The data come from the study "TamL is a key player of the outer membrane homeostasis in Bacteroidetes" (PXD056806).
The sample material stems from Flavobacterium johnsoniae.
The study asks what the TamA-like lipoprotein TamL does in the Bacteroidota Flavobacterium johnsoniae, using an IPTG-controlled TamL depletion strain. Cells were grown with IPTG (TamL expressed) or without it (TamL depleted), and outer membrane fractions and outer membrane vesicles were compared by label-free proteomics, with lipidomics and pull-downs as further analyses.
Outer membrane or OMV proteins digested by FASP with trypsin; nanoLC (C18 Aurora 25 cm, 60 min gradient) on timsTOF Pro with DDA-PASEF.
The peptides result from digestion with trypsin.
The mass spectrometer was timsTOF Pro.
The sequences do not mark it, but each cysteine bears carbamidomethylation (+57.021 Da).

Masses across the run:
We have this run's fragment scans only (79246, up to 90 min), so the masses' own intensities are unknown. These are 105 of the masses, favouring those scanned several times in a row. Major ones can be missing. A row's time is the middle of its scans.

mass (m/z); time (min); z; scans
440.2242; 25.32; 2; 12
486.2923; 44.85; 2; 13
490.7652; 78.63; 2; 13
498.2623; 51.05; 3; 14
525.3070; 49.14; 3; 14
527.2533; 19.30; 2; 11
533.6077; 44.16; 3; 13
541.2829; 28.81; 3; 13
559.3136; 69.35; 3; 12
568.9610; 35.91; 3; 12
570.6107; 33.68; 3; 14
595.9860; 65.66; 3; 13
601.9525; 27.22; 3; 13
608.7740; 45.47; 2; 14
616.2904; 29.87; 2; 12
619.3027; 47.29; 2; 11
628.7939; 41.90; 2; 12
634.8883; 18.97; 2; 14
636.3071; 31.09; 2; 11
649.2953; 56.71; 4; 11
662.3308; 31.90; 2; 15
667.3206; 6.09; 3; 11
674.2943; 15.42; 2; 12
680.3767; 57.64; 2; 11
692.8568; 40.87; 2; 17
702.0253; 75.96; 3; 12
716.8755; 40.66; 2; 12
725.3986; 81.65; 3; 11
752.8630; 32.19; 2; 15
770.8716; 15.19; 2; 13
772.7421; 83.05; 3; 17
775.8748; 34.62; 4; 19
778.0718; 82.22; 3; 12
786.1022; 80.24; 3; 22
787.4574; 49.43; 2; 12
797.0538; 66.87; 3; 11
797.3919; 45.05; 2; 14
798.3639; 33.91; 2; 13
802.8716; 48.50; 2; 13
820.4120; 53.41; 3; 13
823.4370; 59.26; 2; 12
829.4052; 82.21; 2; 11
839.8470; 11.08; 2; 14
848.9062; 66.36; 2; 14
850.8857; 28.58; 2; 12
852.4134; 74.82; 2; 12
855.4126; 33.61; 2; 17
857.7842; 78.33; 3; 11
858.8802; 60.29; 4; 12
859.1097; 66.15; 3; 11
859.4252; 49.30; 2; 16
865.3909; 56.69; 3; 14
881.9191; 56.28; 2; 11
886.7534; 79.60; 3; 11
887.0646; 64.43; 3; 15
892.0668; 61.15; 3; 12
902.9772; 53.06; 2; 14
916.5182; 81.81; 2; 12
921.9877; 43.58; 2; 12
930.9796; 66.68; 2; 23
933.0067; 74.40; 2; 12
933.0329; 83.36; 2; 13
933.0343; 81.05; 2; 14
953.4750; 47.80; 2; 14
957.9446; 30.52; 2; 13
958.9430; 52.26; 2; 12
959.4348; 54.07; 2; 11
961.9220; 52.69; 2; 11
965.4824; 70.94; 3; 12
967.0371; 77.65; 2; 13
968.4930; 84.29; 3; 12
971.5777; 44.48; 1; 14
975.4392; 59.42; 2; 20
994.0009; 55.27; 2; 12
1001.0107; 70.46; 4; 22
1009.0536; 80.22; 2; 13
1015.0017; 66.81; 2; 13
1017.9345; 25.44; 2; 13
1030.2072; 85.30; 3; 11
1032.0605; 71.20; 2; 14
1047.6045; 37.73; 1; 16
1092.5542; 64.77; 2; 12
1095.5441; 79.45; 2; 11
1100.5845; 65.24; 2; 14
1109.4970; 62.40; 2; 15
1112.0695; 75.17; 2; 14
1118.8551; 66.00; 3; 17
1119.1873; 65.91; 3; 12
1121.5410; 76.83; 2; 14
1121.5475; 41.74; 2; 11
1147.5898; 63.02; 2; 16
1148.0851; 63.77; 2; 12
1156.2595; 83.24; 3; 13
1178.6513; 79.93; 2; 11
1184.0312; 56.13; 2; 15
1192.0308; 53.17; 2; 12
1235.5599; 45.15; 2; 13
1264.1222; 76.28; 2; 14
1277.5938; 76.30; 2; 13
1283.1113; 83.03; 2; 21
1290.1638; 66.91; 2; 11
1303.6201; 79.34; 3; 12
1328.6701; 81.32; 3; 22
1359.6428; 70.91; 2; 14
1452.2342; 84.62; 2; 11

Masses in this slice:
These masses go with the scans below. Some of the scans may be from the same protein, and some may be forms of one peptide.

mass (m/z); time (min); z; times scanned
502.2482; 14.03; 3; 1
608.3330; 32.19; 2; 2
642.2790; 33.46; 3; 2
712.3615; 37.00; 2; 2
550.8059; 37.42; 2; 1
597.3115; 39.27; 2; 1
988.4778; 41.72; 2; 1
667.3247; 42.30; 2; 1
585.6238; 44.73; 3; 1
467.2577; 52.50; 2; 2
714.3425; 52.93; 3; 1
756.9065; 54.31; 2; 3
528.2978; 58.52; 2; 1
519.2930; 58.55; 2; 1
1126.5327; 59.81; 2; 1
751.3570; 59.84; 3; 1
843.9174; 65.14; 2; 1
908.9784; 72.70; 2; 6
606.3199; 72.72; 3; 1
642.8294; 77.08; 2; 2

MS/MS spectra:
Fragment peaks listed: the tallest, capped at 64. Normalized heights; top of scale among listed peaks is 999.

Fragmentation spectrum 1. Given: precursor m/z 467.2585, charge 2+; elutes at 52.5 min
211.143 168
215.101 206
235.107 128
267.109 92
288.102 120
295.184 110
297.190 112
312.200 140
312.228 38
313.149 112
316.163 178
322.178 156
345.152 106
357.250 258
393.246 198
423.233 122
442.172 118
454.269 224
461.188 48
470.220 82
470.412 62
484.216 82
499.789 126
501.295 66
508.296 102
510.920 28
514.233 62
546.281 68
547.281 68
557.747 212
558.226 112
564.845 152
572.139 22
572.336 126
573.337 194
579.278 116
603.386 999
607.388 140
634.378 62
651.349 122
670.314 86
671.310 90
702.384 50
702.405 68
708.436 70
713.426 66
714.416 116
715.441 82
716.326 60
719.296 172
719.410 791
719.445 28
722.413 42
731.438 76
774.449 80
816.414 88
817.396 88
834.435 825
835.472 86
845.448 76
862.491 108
Possible sequences:
1. VDFTNPLK (confidence 0.98)
Assignments: 215.10 (b2), 313.15 (internal-TNP), 357.25 (y3), 454.27 (y4-NH3), 572.34 (y5), 702.38 (y6-NH3), 719.41 (y6), 816.41 (y7-H2O), 817.40 (y7-NH3), 834.44 (y7)

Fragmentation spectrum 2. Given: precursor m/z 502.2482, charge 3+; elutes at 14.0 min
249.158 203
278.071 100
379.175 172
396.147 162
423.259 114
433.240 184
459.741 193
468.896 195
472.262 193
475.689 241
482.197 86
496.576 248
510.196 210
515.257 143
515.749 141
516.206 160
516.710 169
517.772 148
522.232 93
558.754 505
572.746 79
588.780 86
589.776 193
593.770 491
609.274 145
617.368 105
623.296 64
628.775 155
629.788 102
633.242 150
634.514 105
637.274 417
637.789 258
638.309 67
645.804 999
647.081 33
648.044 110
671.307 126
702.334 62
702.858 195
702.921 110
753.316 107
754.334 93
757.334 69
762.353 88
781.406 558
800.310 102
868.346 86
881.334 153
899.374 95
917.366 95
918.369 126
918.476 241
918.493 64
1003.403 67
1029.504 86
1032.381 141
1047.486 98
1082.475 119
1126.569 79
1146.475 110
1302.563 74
Possible sequences:
1. TLNEEHKDDYLK (confidence 0.99)
Assignments: 423.26 (y3), 459.74 (y7++), 496.58 (precursor-NH3+++), 510.20 (internal-NEEH), 515.26 (y8-H2O++), 515.75 (y8-NH3++), 588.78 (y9++), 645.80 (y10++), 671.31 (b11-NH3++), 702.33 (y11++), 781.41 (y6), 918.48 (y7), 1029.50 (y8-H2O), 1082.48 (b9)

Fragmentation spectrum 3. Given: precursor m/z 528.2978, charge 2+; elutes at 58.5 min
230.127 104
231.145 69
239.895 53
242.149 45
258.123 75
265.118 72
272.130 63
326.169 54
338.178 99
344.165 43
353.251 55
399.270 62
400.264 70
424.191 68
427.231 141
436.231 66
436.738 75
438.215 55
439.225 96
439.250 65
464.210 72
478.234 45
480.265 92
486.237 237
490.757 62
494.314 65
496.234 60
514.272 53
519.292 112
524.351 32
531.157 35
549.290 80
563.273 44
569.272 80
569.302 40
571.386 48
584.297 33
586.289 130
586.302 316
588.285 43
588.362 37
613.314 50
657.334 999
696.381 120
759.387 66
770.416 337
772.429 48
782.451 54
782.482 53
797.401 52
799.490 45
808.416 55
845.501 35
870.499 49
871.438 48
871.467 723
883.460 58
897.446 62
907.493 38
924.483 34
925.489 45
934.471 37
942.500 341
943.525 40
Possible sequences:
1. IATLAFTYR (confidence 0.99)
Assignments: 265.12 (internal-TY), 338.18 (y2), 427.23 (y7-H2O++), 436.23 (y7++), 439.23 (y3), 519.29 (precursor-H2O++), 569.27 (y4-NH3), 586.30 (y4), 657.33 (y5), 770.42 (y6), 871.47 (y7), 924.48 (y8-H2O), 925.49 (y8-NH3), 942.50 (y8)

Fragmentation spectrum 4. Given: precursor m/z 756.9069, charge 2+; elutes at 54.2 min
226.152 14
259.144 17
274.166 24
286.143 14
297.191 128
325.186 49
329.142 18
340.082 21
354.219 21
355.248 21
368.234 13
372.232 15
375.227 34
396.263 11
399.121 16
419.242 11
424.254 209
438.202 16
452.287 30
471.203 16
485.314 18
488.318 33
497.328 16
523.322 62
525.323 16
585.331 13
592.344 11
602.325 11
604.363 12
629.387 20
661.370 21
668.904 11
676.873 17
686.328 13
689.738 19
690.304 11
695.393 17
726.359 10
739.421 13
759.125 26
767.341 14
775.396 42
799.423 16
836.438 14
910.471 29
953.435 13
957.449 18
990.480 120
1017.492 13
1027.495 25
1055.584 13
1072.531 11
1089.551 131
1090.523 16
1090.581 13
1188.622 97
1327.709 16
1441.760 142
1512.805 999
Possible sequences:
1. APGVVVSQDGDLSIR (confidence 0.99)
Assignments: 297.19 (a4), 325.19 (b4), 424.25 (b5), 452.29 (internal-PGVVV), 488.32 (y4), 523.32 (b6), 585.33 (y5-H2O), 592.34 (b7-H2O), 775.40 (y7), 990.48 (y9), 1072.53 (y10-NH3), 1089.55 (y10), 1188.62 (y11), 1441.76 (y14), 1512.81 (precursor)

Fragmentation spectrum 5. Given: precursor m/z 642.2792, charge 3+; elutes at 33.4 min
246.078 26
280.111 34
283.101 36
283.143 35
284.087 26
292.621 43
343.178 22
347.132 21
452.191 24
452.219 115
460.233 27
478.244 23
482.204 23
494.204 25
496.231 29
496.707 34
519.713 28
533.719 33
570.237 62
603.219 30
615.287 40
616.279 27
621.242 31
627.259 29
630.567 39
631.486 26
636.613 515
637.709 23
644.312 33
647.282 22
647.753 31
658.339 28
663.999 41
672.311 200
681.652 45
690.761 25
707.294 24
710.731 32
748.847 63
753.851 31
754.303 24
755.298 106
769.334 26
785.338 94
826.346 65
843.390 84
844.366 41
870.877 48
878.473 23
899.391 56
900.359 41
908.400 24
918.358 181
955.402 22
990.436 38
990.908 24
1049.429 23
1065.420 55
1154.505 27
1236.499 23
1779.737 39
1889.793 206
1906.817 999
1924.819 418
Possible sequences:
1. QGDEGREYFGNGYNYR (confidence 0.90)
Assignments: 283.10 (b3-H2O), 284.09 (b3-NH3), 452.22 (y3), 482.20 (internal-YFGN), 570.24 (b10++), 615.29 (y4), 627.26 (b11++), 672.31 (y5), 754.30 (b7-H2O), 755.30 (b7-NH3), 769.33 (y6-NH3), 826.35 (y7-NH3), 918.36 (b8-NH3), 990.44 (y8), 1065.42 (b9-NH3), 1236.50 (b11-NH3), 1779.74 (y15-NH3), 1924.82 (precursor)

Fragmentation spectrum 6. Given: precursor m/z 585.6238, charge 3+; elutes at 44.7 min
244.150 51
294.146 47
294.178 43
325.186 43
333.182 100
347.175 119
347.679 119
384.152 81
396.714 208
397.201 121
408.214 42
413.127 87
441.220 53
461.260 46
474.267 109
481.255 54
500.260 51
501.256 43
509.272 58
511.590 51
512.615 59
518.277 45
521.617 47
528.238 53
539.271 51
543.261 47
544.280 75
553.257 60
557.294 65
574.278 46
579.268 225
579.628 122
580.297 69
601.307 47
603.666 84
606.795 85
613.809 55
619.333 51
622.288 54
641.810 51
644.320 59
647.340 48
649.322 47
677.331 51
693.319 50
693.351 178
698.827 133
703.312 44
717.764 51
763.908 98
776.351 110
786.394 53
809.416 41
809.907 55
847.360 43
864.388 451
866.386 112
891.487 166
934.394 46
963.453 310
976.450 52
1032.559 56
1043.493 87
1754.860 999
Possible sequences:
1. HTIFGHVVSGMDNVNK (confidence 0.90)
Assignments: 347.18 (b6++), 396.71 (b7++), 474.27 (y4), 481.26 (b4-H2O), 509.27 (b10-H2O++), 518.28 (b10++), 579.63 (precursor-H2O+++), 693.35 (b6), 703.31 (y6-NH3), 809.42 (y15++), 847.36 (y8-NH3), 864.39 (y8), 891.49 (b8), 963.45 (y9)

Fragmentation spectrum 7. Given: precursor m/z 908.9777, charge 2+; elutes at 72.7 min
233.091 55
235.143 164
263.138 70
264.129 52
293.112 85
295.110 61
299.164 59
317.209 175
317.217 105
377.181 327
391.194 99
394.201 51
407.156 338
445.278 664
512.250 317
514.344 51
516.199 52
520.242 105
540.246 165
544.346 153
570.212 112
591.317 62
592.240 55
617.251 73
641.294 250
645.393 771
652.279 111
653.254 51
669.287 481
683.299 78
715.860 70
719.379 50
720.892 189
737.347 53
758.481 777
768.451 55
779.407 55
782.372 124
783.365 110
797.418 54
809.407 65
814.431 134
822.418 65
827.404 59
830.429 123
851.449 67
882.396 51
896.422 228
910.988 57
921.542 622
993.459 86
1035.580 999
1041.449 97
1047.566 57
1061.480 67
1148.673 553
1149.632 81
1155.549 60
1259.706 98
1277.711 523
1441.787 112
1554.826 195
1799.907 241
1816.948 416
Possible sequences:
1. YVNYELNYLTVGAVAK (confidence 0.99)
Assignments: 235.14 (a2), 263.14 (b2), 293.11 (internal-YE), 317.22 (y3), 377.18 (b3), 407.16 (internal-NYE), 445.28 (y5), 512.25 (a4), 520.24 (internal-NYEL), 540.25 (b4), 544.35 (y6), 641.29 (a5), 645.39 (y7), 669.29 (b5), 720.89 (y13++), 758.48 (y8), 782.37 (b6), 896.42 (b7), 921.54 (y9), 1035.58 (y10), 1148.67 (y11), 1155.55 (b9-NH3), 1259.71 (y12-H2O), 1277.71 (y12), 1554.83 (y14), 1816.95 (precursor)

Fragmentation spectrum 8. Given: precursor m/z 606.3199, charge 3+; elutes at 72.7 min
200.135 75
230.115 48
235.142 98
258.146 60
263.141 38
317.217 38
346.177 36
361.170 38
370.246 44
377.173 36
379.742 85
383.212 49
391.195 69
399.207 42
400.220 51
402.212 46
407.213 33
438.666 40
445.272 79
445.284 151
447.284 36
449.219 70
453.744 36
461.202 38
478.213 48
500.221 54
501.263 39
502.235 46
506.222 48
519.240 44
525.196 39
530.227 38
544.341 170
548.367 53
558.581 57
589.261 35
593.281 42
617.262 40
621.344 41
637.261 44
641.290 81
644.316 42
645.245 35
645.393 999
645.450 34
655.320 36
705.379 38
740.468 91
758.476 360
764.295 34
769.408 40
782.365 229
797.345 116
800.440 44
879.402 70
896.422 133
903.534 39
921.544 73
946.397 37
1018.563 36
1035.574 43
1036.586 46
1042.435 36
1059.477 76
Same neutral mass as scan 7, at another charge and at about the same time. The peaks in common include scan 7's b7, y3, y5, y6, y7, y8, y9 and y10.
Possible sequences:
1. YVNYELNYLTVGAVAK (confidence 0.99)
Assignments: 235.14 (a2), 258.15 (internal-TVG), 263.14 (b2), 317.22 (y3), 370.25 (y4-H2O), 379.74 (y8++), 391.20 (internal-LNY), 445.27 (y5), 506.22 (internal-VNYE), 544.34 (y6), 645.39 (y7), 740.47 (y8-H2O), 758.48 (y8), 769.41 (y14-NH3++), 782.37 (b6), 879.40 (b7-NH3), 896.42 (b7), 903.53 (y9-H2O), 921.54 (y9), 1018.56 (y10-NH3), 1035.57 (y10), 1036.59 (y10 iso1), 1042.44 (b8-NH3), 1059.48 (b8)

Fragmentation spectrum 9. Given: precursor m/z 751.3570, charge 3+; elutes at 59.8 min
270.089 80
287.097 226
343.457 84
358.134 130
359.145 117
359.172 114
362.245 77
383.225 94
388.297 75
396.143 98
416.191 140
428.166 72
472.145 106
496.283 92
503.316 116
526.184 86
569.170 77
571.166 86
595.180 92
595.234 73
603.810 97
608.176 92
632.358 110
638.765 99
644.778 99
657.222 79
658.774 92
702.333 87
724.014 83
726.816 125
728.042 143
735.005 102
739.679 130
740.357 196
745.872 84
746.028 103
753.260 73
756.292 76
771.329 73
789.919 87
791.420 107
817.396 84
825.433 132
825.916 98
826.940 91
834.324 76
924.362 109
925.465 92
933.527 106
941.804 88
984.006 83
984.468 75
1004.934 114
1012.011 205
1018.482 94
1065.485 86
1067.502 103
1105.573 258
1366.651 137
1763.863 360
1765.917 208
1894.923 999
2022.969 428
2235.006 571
Possible sequences:
1. DNGAMNAVICTDGTSIEDLKK (confidence 0.99)
Assignments: 287.10 (b3), 358.13 (b4), 388.30 (y3), 472.15 (b5-NH3), 503.32 (y4), 603.81 (y11++), 632.36 (y5), 657.22 (b7-NH3), 740.36 (y13++), 756.29 (b8-NH3), 789.92 (y14++), 825.43 (y15++), 933.53 (y8), 1012.01 (y19++), 1105.57 (y10), 1366.65 (y12), 1763.86 (y16), 1894.92 (y17), 2022.97 (y19)

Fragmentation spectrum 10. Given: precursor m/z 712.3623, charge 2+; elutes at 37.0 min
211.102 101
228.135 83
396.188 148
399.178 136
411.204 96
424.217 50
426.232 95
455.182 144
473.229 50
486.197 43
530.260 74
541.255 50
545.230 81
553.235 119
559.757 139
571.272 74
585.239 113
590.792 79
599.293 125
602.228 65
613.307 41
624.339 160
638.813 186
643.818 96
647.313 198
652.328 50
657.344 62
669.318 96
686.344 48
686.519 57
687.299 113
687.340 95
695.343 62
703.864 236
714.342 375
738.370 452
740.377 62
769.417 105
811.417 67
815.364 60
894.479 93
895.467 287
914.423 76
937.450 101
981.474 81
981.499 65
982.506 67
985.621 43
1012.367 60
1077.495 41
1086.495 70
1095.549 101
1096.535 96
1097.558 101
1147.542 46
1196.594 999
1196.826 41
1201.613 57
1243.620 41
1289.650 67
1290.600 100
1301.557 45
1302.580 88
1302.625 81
Possible sequences:
1. NITNSGVNLSYNK (confidence 0.99)
Assignments: 228.14 (b2), 424.22 (y3), 530.26 (b5), 624.34 (y5), 669.32 (b7-NH3), 686.34 (b7), 738.37 (y6), 894.48 (y8), 895.47 (b9-H2O), 981.50 (y9), 982.51 (b10-H2O), 1095.55 (y10), 1196.59 (y11)

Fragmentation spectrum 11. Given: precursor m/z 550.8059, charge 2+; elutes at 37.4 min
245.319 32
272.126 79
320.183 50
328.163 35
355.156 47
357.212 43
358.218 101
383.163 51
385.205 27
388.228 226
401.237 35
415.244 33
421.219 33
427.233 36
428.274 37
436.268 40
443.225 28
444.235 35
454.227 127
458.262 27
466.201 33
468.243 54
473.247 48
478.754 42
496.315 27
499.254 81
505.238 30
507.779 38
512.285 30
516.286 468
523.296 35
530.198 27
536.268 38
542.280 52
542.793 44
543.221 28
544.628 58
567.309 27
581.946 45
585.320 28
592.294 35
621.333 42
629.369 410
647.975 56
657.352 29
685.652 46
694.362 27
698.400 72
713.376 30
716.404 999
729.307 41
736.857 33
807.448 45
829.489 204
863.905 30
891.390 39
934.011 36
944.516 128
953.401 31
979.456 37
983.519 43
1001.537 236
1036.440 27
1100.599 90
Possible sequences:
1. VGDLSIQGGVR (confidence 0.99)
Assignments: 272.13 (b3), 357.21 (a4), 385.21 (b4), 388.23 (y4), 415.24 (y8++), 454.23 (b5-H2O), 499.25 (y5-NH3), 516.29 (y5), 542.28 (precursor-NH3++), 567.31 (b6-H2O), 585.32 (b6), 629.37 (y6), 698.40 (y7-H2O), 713.38 (b7), 716.40 (y7), 829.49 (y8), 944.52 (y9), 983.52 (y10-H2O), 1001.54 (y10), 1100.60 (precursor)

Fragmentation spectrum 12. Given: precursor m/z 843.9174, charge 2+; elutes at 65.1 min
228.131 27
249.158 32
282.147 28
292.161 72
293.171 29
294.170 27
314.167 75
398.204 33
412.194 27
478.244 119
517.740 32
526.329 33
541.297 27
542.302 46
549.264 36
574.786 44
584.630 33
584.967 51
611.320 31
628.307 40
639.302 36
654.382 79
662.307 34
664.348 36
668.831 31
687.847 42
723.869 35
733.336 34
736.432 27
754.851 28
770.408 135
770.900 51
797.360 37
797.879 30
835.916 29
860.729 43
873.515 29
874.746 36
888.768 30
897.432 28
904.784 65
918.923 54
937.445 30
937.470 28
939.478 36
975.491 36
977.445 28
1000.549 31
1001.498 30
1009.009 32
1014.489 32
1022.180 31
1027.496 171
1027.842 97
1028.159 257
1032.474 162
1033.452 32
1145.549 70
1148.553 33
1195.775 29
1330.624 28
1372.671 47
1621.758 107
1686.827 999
Possible sequences:
1. EALVQLYAYCGFPR (confidence 0.55)
Assignments: 314.17 (b3), 541.30 (b5), 654.38 (b6), 1033.45 (y8), 1686.83 (precursor)

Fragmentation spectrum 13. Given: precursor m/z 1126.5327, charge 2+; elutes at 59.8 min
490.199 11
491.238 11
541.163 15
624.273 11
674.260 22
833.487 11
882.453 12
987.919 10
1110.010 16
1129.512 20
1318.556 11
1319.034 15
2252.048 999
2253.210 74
Possible sequences:
1. DNGAMNAVICTDGTSIEDLKK (confidence 0.60)
Assignments: 674.26 (b7), 882.45 (y16++), 2252.05 (precursor)

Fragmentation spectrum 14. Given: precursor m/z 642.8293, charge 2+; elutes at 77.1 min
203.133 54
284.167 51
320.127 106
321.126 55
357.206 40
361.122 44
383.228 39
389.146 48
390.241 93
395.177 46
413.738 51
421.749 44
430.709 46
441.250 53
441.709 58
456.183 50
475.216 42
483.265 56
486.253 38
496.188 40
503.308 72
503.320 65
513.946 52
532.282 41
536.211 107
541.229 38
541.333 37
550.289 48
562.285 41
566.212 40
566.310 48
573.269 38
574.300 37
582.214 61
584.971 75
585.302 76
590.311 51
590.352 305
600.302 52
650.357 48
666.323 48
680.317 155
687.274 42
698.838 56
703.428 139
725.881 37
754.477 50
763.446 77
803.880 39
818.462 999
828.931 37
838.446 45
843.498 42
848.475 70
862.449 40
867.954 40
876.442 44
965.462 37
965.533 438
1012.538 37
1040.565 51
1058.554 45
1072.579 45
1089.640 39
Possible sequences:
1. DGFFDLSIGVSK (confidence 0.99)
Assignments: 320.13 (b3), 390.24 (y4), 483.27 (y9++), 503.32 (y5), 582.21 (b5), 590.35 (y6), 703.43 (y7), 818.46 (y8), 965.53 (y9)

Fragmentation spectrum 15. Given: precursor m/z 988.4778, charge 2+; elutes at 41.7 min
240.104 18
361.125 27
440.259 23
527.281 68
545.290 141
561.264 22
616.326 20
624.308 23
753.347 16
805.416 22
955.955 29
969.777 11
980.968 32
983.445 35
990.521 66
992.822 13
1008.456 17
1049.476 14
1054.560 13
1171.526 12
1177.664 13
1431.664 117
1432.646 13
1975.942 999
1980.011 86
Possible sequences:
1. VSTKEPYFVGDENATYR (confidence 0.90)
Assignments: 527.28 (b5-H2O), 545.29 (b5), 624.31 (y5), 753.35 (y6), 805.42 (b7), 1171.53 (y10), 1431.66 (y12), 1975.94 (precursor)

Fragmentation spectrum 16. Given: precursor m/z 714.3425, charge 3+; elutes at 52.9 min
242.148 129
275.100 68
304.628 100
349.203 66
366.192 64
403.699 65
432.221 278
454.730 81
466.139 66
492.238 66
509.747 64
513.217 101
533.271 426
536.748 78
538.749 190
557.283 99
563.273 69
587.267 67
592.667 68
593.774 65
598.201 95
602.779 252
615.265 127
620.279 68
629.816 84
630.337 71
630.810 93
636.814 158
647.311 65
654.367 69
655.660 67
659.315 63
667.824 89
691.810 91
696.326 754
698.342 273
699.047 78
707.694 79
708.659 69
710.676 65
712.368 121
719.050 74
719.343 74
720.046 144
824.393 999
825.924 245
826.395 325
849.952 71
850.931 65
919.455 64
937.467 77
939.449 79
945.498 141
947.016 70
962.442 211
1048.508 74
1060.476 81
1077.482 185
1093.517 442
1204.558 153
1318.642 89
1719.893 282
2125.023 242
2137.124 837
Possible sequences:
1. GEEELKEFNQIQYTDAAR (confidence 0.90)
Assignments: 403.70 (y7-H2O++), 432.22 (y4), 533.27 (y5), 538.75 (b9++), 593.77 (b10-H2O++), 602.78 (b10++), 659.32 (b11++), 696.33 (y6), 708.66 (precursor-NH3+++), 719.34 (y12-H2O++), 824.39 (y7), 919.46 (y8-H2O), 937.47 (y8), 939.45 (b16-H2O++), 962.44 (b8), 1048.51 (y9-NH3), 1204.56 (b10)

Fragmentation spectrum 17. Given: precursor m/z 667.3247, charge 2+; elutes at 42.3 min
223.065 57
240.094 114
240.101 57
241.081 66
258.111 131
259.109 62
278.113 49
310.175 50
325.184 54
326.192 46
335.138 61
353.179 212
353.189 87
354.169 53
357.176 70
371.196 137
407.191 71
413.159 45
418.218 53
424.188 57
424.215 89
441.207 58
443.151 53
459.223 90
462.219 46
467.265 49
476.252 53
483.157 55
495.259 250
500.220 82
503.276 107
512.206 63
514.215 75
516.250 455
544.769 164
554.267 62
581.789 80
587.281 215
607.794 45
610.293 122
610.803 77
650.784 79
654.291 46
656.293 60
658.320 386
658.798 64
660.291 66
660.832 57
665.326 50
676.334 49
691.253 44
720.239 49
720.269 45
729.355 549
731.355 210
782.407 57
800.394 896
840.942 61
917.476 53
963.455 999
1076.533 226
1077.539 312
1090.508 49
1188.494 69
Possible sequences:
1. EQIYAAYANYK (confidence 0.99)
Assignments: 240.10 (b2-H2O), 241.08 (b2-NH3), 258.11 (b2), 278.11 (internal-NY), 310.18 (y2), 353.18 (b3-H2O), 354.17 (b3-NH3), 371.20 (b3), 407.19 (y3-NH3), 424.22 (y3), 476.25 (internal-QIYA), 495.26 (y4), 516.25 (b4-H2O), 587.28 (b5-H2O), 658.32 (y5), 658.80 (precursor-NH3++), 676.33 (b6), 729.36 (y6), 800.39 (y7), 963.46 (y8), 1076.53 (y9)

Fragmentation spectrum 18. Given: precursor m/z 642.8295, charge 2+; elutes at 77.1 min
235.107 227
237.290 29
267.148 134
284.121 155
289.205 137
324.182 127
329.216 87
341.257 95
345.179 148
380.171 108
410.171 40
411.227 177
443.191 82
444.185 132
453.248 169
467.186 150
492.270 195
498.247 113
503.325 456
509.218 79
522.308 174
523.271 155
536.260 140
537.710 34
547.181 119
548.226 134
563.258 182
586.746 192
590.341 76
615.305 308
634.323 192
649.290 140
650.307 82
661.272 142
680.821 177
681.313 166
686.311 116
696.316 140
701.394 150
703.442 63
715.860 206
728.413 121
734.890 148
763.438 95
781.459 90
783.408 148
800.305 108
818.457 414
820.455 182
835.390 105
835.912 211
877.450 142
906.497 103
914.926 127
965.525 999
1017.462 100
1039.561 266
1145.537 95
The same precursor as scan 14 and at about the same time. Shared peaks include scan 14's y5, y6, y7, y8 and y9.
Possible sequences:
1. DGFFDLSIGVSK (confidence 0.90)
Assignments: 410.17 (internal-FFD), 467.19 (b4), 503.33 (y5), 590.34 (y6), 634.32 (precursor-NH3++), 703.44 (y7), 818.46 (y8), 965.53 (y9)

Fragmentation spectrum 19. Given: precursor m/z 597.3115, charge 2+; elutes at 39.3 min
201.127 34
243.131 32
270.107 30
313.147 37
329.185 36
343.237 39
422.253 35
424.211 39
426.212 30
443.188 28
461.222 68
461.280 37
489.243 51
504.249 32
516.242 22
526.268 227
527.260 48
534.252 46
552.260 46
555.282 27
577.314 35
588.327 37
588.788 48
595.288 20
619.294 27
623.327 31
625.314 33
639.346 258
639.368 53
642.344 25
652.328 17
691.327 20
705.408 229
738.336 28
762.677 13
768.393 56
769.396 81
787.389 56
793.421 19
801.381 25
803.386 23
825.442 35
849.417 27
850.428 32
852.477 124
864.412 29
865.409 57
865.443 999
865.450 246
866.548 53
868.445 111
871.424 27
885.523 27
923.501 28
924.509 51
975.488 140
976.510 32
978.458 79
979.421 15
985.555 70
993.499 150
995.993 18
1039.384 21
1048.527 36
Possible sequences:
1. SLQPELTYSR (confidence 0.80)
2. SLQPEITYSR (confidence 0.15)
Leucine and isoleucine cannot be told apart here.
Assignments (top candidate): 201.13 (b2), 329.19 (b3), 424.21 (y7-H2O++), 526.27 (y4), 555.28 (b5), 588.79 (precursor-NH3++), 639.35 (y5), 768.39 (y6), 769.40 (b7), 865.44 (y7), 975.49 (y8-H2O), 993.50 (y8)

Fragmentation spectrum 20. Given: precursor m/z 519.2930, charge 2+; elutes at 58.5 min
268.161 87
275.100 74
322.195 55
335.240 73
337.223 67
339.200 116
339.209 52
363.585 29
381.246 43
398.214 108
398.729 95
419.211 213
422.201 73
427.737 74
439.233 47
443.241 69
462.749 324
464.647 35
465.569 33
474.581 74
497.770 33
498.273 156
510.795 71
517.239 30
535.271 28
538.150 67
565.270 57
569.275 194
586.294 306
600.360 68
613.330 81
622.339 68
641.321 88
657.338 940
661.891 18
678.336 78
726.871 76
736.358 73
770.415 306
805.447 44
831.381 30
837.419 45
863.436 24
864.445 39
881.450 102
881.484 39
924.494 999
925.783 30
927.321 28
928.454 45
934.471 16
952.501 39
Relative to scan 3, the neutral mass is about 18.01 Da lighter. Recurring here: that scan's y3, y4, y5 and y6. Moved by the same mass: that scan's y8 to 924.49.
Possible sequences:
1. IAT[-18.0106]LAFTYR (confidence 0.90)
Assignments: 268.16 (b3), 339.20 (internal-AT[-18.0106]LA), 381.25 (b4), 422.20 (y3-NH3), 439.23 (y3), 462.75 (y8++), 569.28 (y4-NH3), 586.29 (y4), 657.34 (y5), 770.42 (y6), 924.49 (y8)

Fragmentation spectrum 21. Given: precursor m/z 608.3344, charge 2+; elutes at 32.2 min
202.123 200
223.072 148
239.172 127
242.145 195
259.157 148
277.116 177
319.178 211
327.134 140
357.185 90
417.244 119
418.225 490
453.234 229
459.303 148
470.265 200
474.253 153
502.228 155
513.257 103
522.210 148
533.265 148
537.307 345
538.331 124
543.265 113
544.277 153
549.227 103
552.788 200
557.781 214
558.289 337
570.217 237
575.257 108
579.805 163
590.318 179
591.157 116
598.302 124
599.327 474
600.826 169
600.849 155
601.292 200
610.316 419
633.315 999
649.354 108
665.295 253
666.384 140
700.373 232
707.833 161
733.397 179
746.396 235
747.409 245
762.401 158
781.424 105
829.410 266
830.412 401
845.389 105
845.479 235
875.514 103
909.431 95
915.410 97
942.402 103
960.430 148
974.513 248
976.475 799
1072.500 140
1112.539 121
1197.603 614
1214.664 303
Possible sequences:
1. QIEVITNPSSK (confidence 0.99)
Assignments: 242.15 (b2), 418.23 (y4), 453.23 (b4-NH3), 470.27 (b4), 599.33 (precursor-H2O++), 633.32 (y6), 666.38 (b6-H2O), 746.40 (y7), 781.42 (b7-NH3), 845.48 (y8), 974.51 (y9)

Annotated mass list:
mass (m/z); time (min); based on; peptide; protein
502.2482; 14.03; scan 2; TLNEEHKDDYLK; TonB-dependent receptor (A5FJS9)
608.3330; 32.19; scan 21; QIEVITNPSSK; TonB-dependent receptor (A5FJS9)
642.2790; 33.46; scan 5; QGDEGREYFGNGYNYR; Outer membrane protein beta-barrel domain-containing protein (A0A1M5HHW4)
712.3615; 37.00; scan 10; NITNSGVNLSYNK; TonB-dependent receptor (A5FJS9)
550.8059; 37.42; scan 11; VGDLSIQGGVR; TonB-dependent receptor (A5FJS9)
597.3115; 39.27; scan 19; SLQPELTYSR (I or L uncertain); Outer membrane protein beta-barrel domain-containing protein (A0A1M5HHW4)
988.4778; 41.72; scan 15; VSTKEPYFVGDENATYR; carA
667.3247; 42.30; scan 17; EQIYAAYANYK; TonB-dependent receptor (A5FJS9)
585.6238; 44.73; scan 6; HTIFGHVVSGMDNVNK; ppiB
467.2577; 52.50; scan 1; VDFTNPLK; TonB-dependent receptor (A5FJS9)
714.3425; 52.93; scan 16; GEEELKEFNQIQYTDAAR; TonB-dependent receptor (A5FJS9)
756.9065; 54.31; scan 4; APGVVVSQDGDLSIR; TonB-dependent receptor (A5FJS9)
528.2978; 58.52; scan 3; IATLAFTYR; TonB-dependent receptor (A5FJS9)
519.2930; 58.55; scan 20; IAT[-18.0106]LAFTYR; TonB-dependent receptor (A5FJS9)
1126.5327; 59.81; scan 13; DNGAMNAVICTDGTSIEDLKK (uncertain); carA, if the peptide is right
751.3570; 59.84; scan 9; DNGAMNAVICTDGTSIEDLKK; carA
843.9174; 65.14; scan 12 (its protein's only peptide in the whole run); EALVQLYAYCGFPR (uncertain); ABM domain-containing protein (A0A1J7BP93), if the peptide is right (rests on one peptide)
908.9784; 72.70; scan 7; YVNYELNYLTVGAVAK; Outer membrane protein beta-barrel domain-containing protein (A0A1M5HHW4)
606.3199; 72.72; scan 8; YVNYELNYLTVGAVAK; Outer membrane protein beta-barrel domain-containing protein (A0A1M5HHW4)
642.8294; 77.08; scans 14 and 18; DGFFDLSIGVSK; TonB-dependent receptor (A5FJS9)

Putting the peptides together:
- Scans 1, 2, 3, 4, 10, 11, 14, 16, 17, 18, 20 and 21: 10 peptides of TonB-dependent receptor (Fjoh_1515, A5FJS9). These scans cover residues 76-90, 125-135, 171-183, 198-215, 359-366, 410-420, 423-433, 445-456, 642-653 and 696-704 of its 705 residues.
- Scans 5, 7, 8 and 19: 3 peptides of Outer membrane protein beta-barrel domain-containing protein (SAMN05444388_101864, A0A1M5HHW4). These scans cover residues 64-105 of its 200 residues.
- Scans 9 and 15: 2 peptides of Carbamoyl phosphate synthase small chain (carA, A0A1M5L6Y3). These scans cover residues 128-148 and 165-181 of its 372 residues. Scan 13 may belong here too.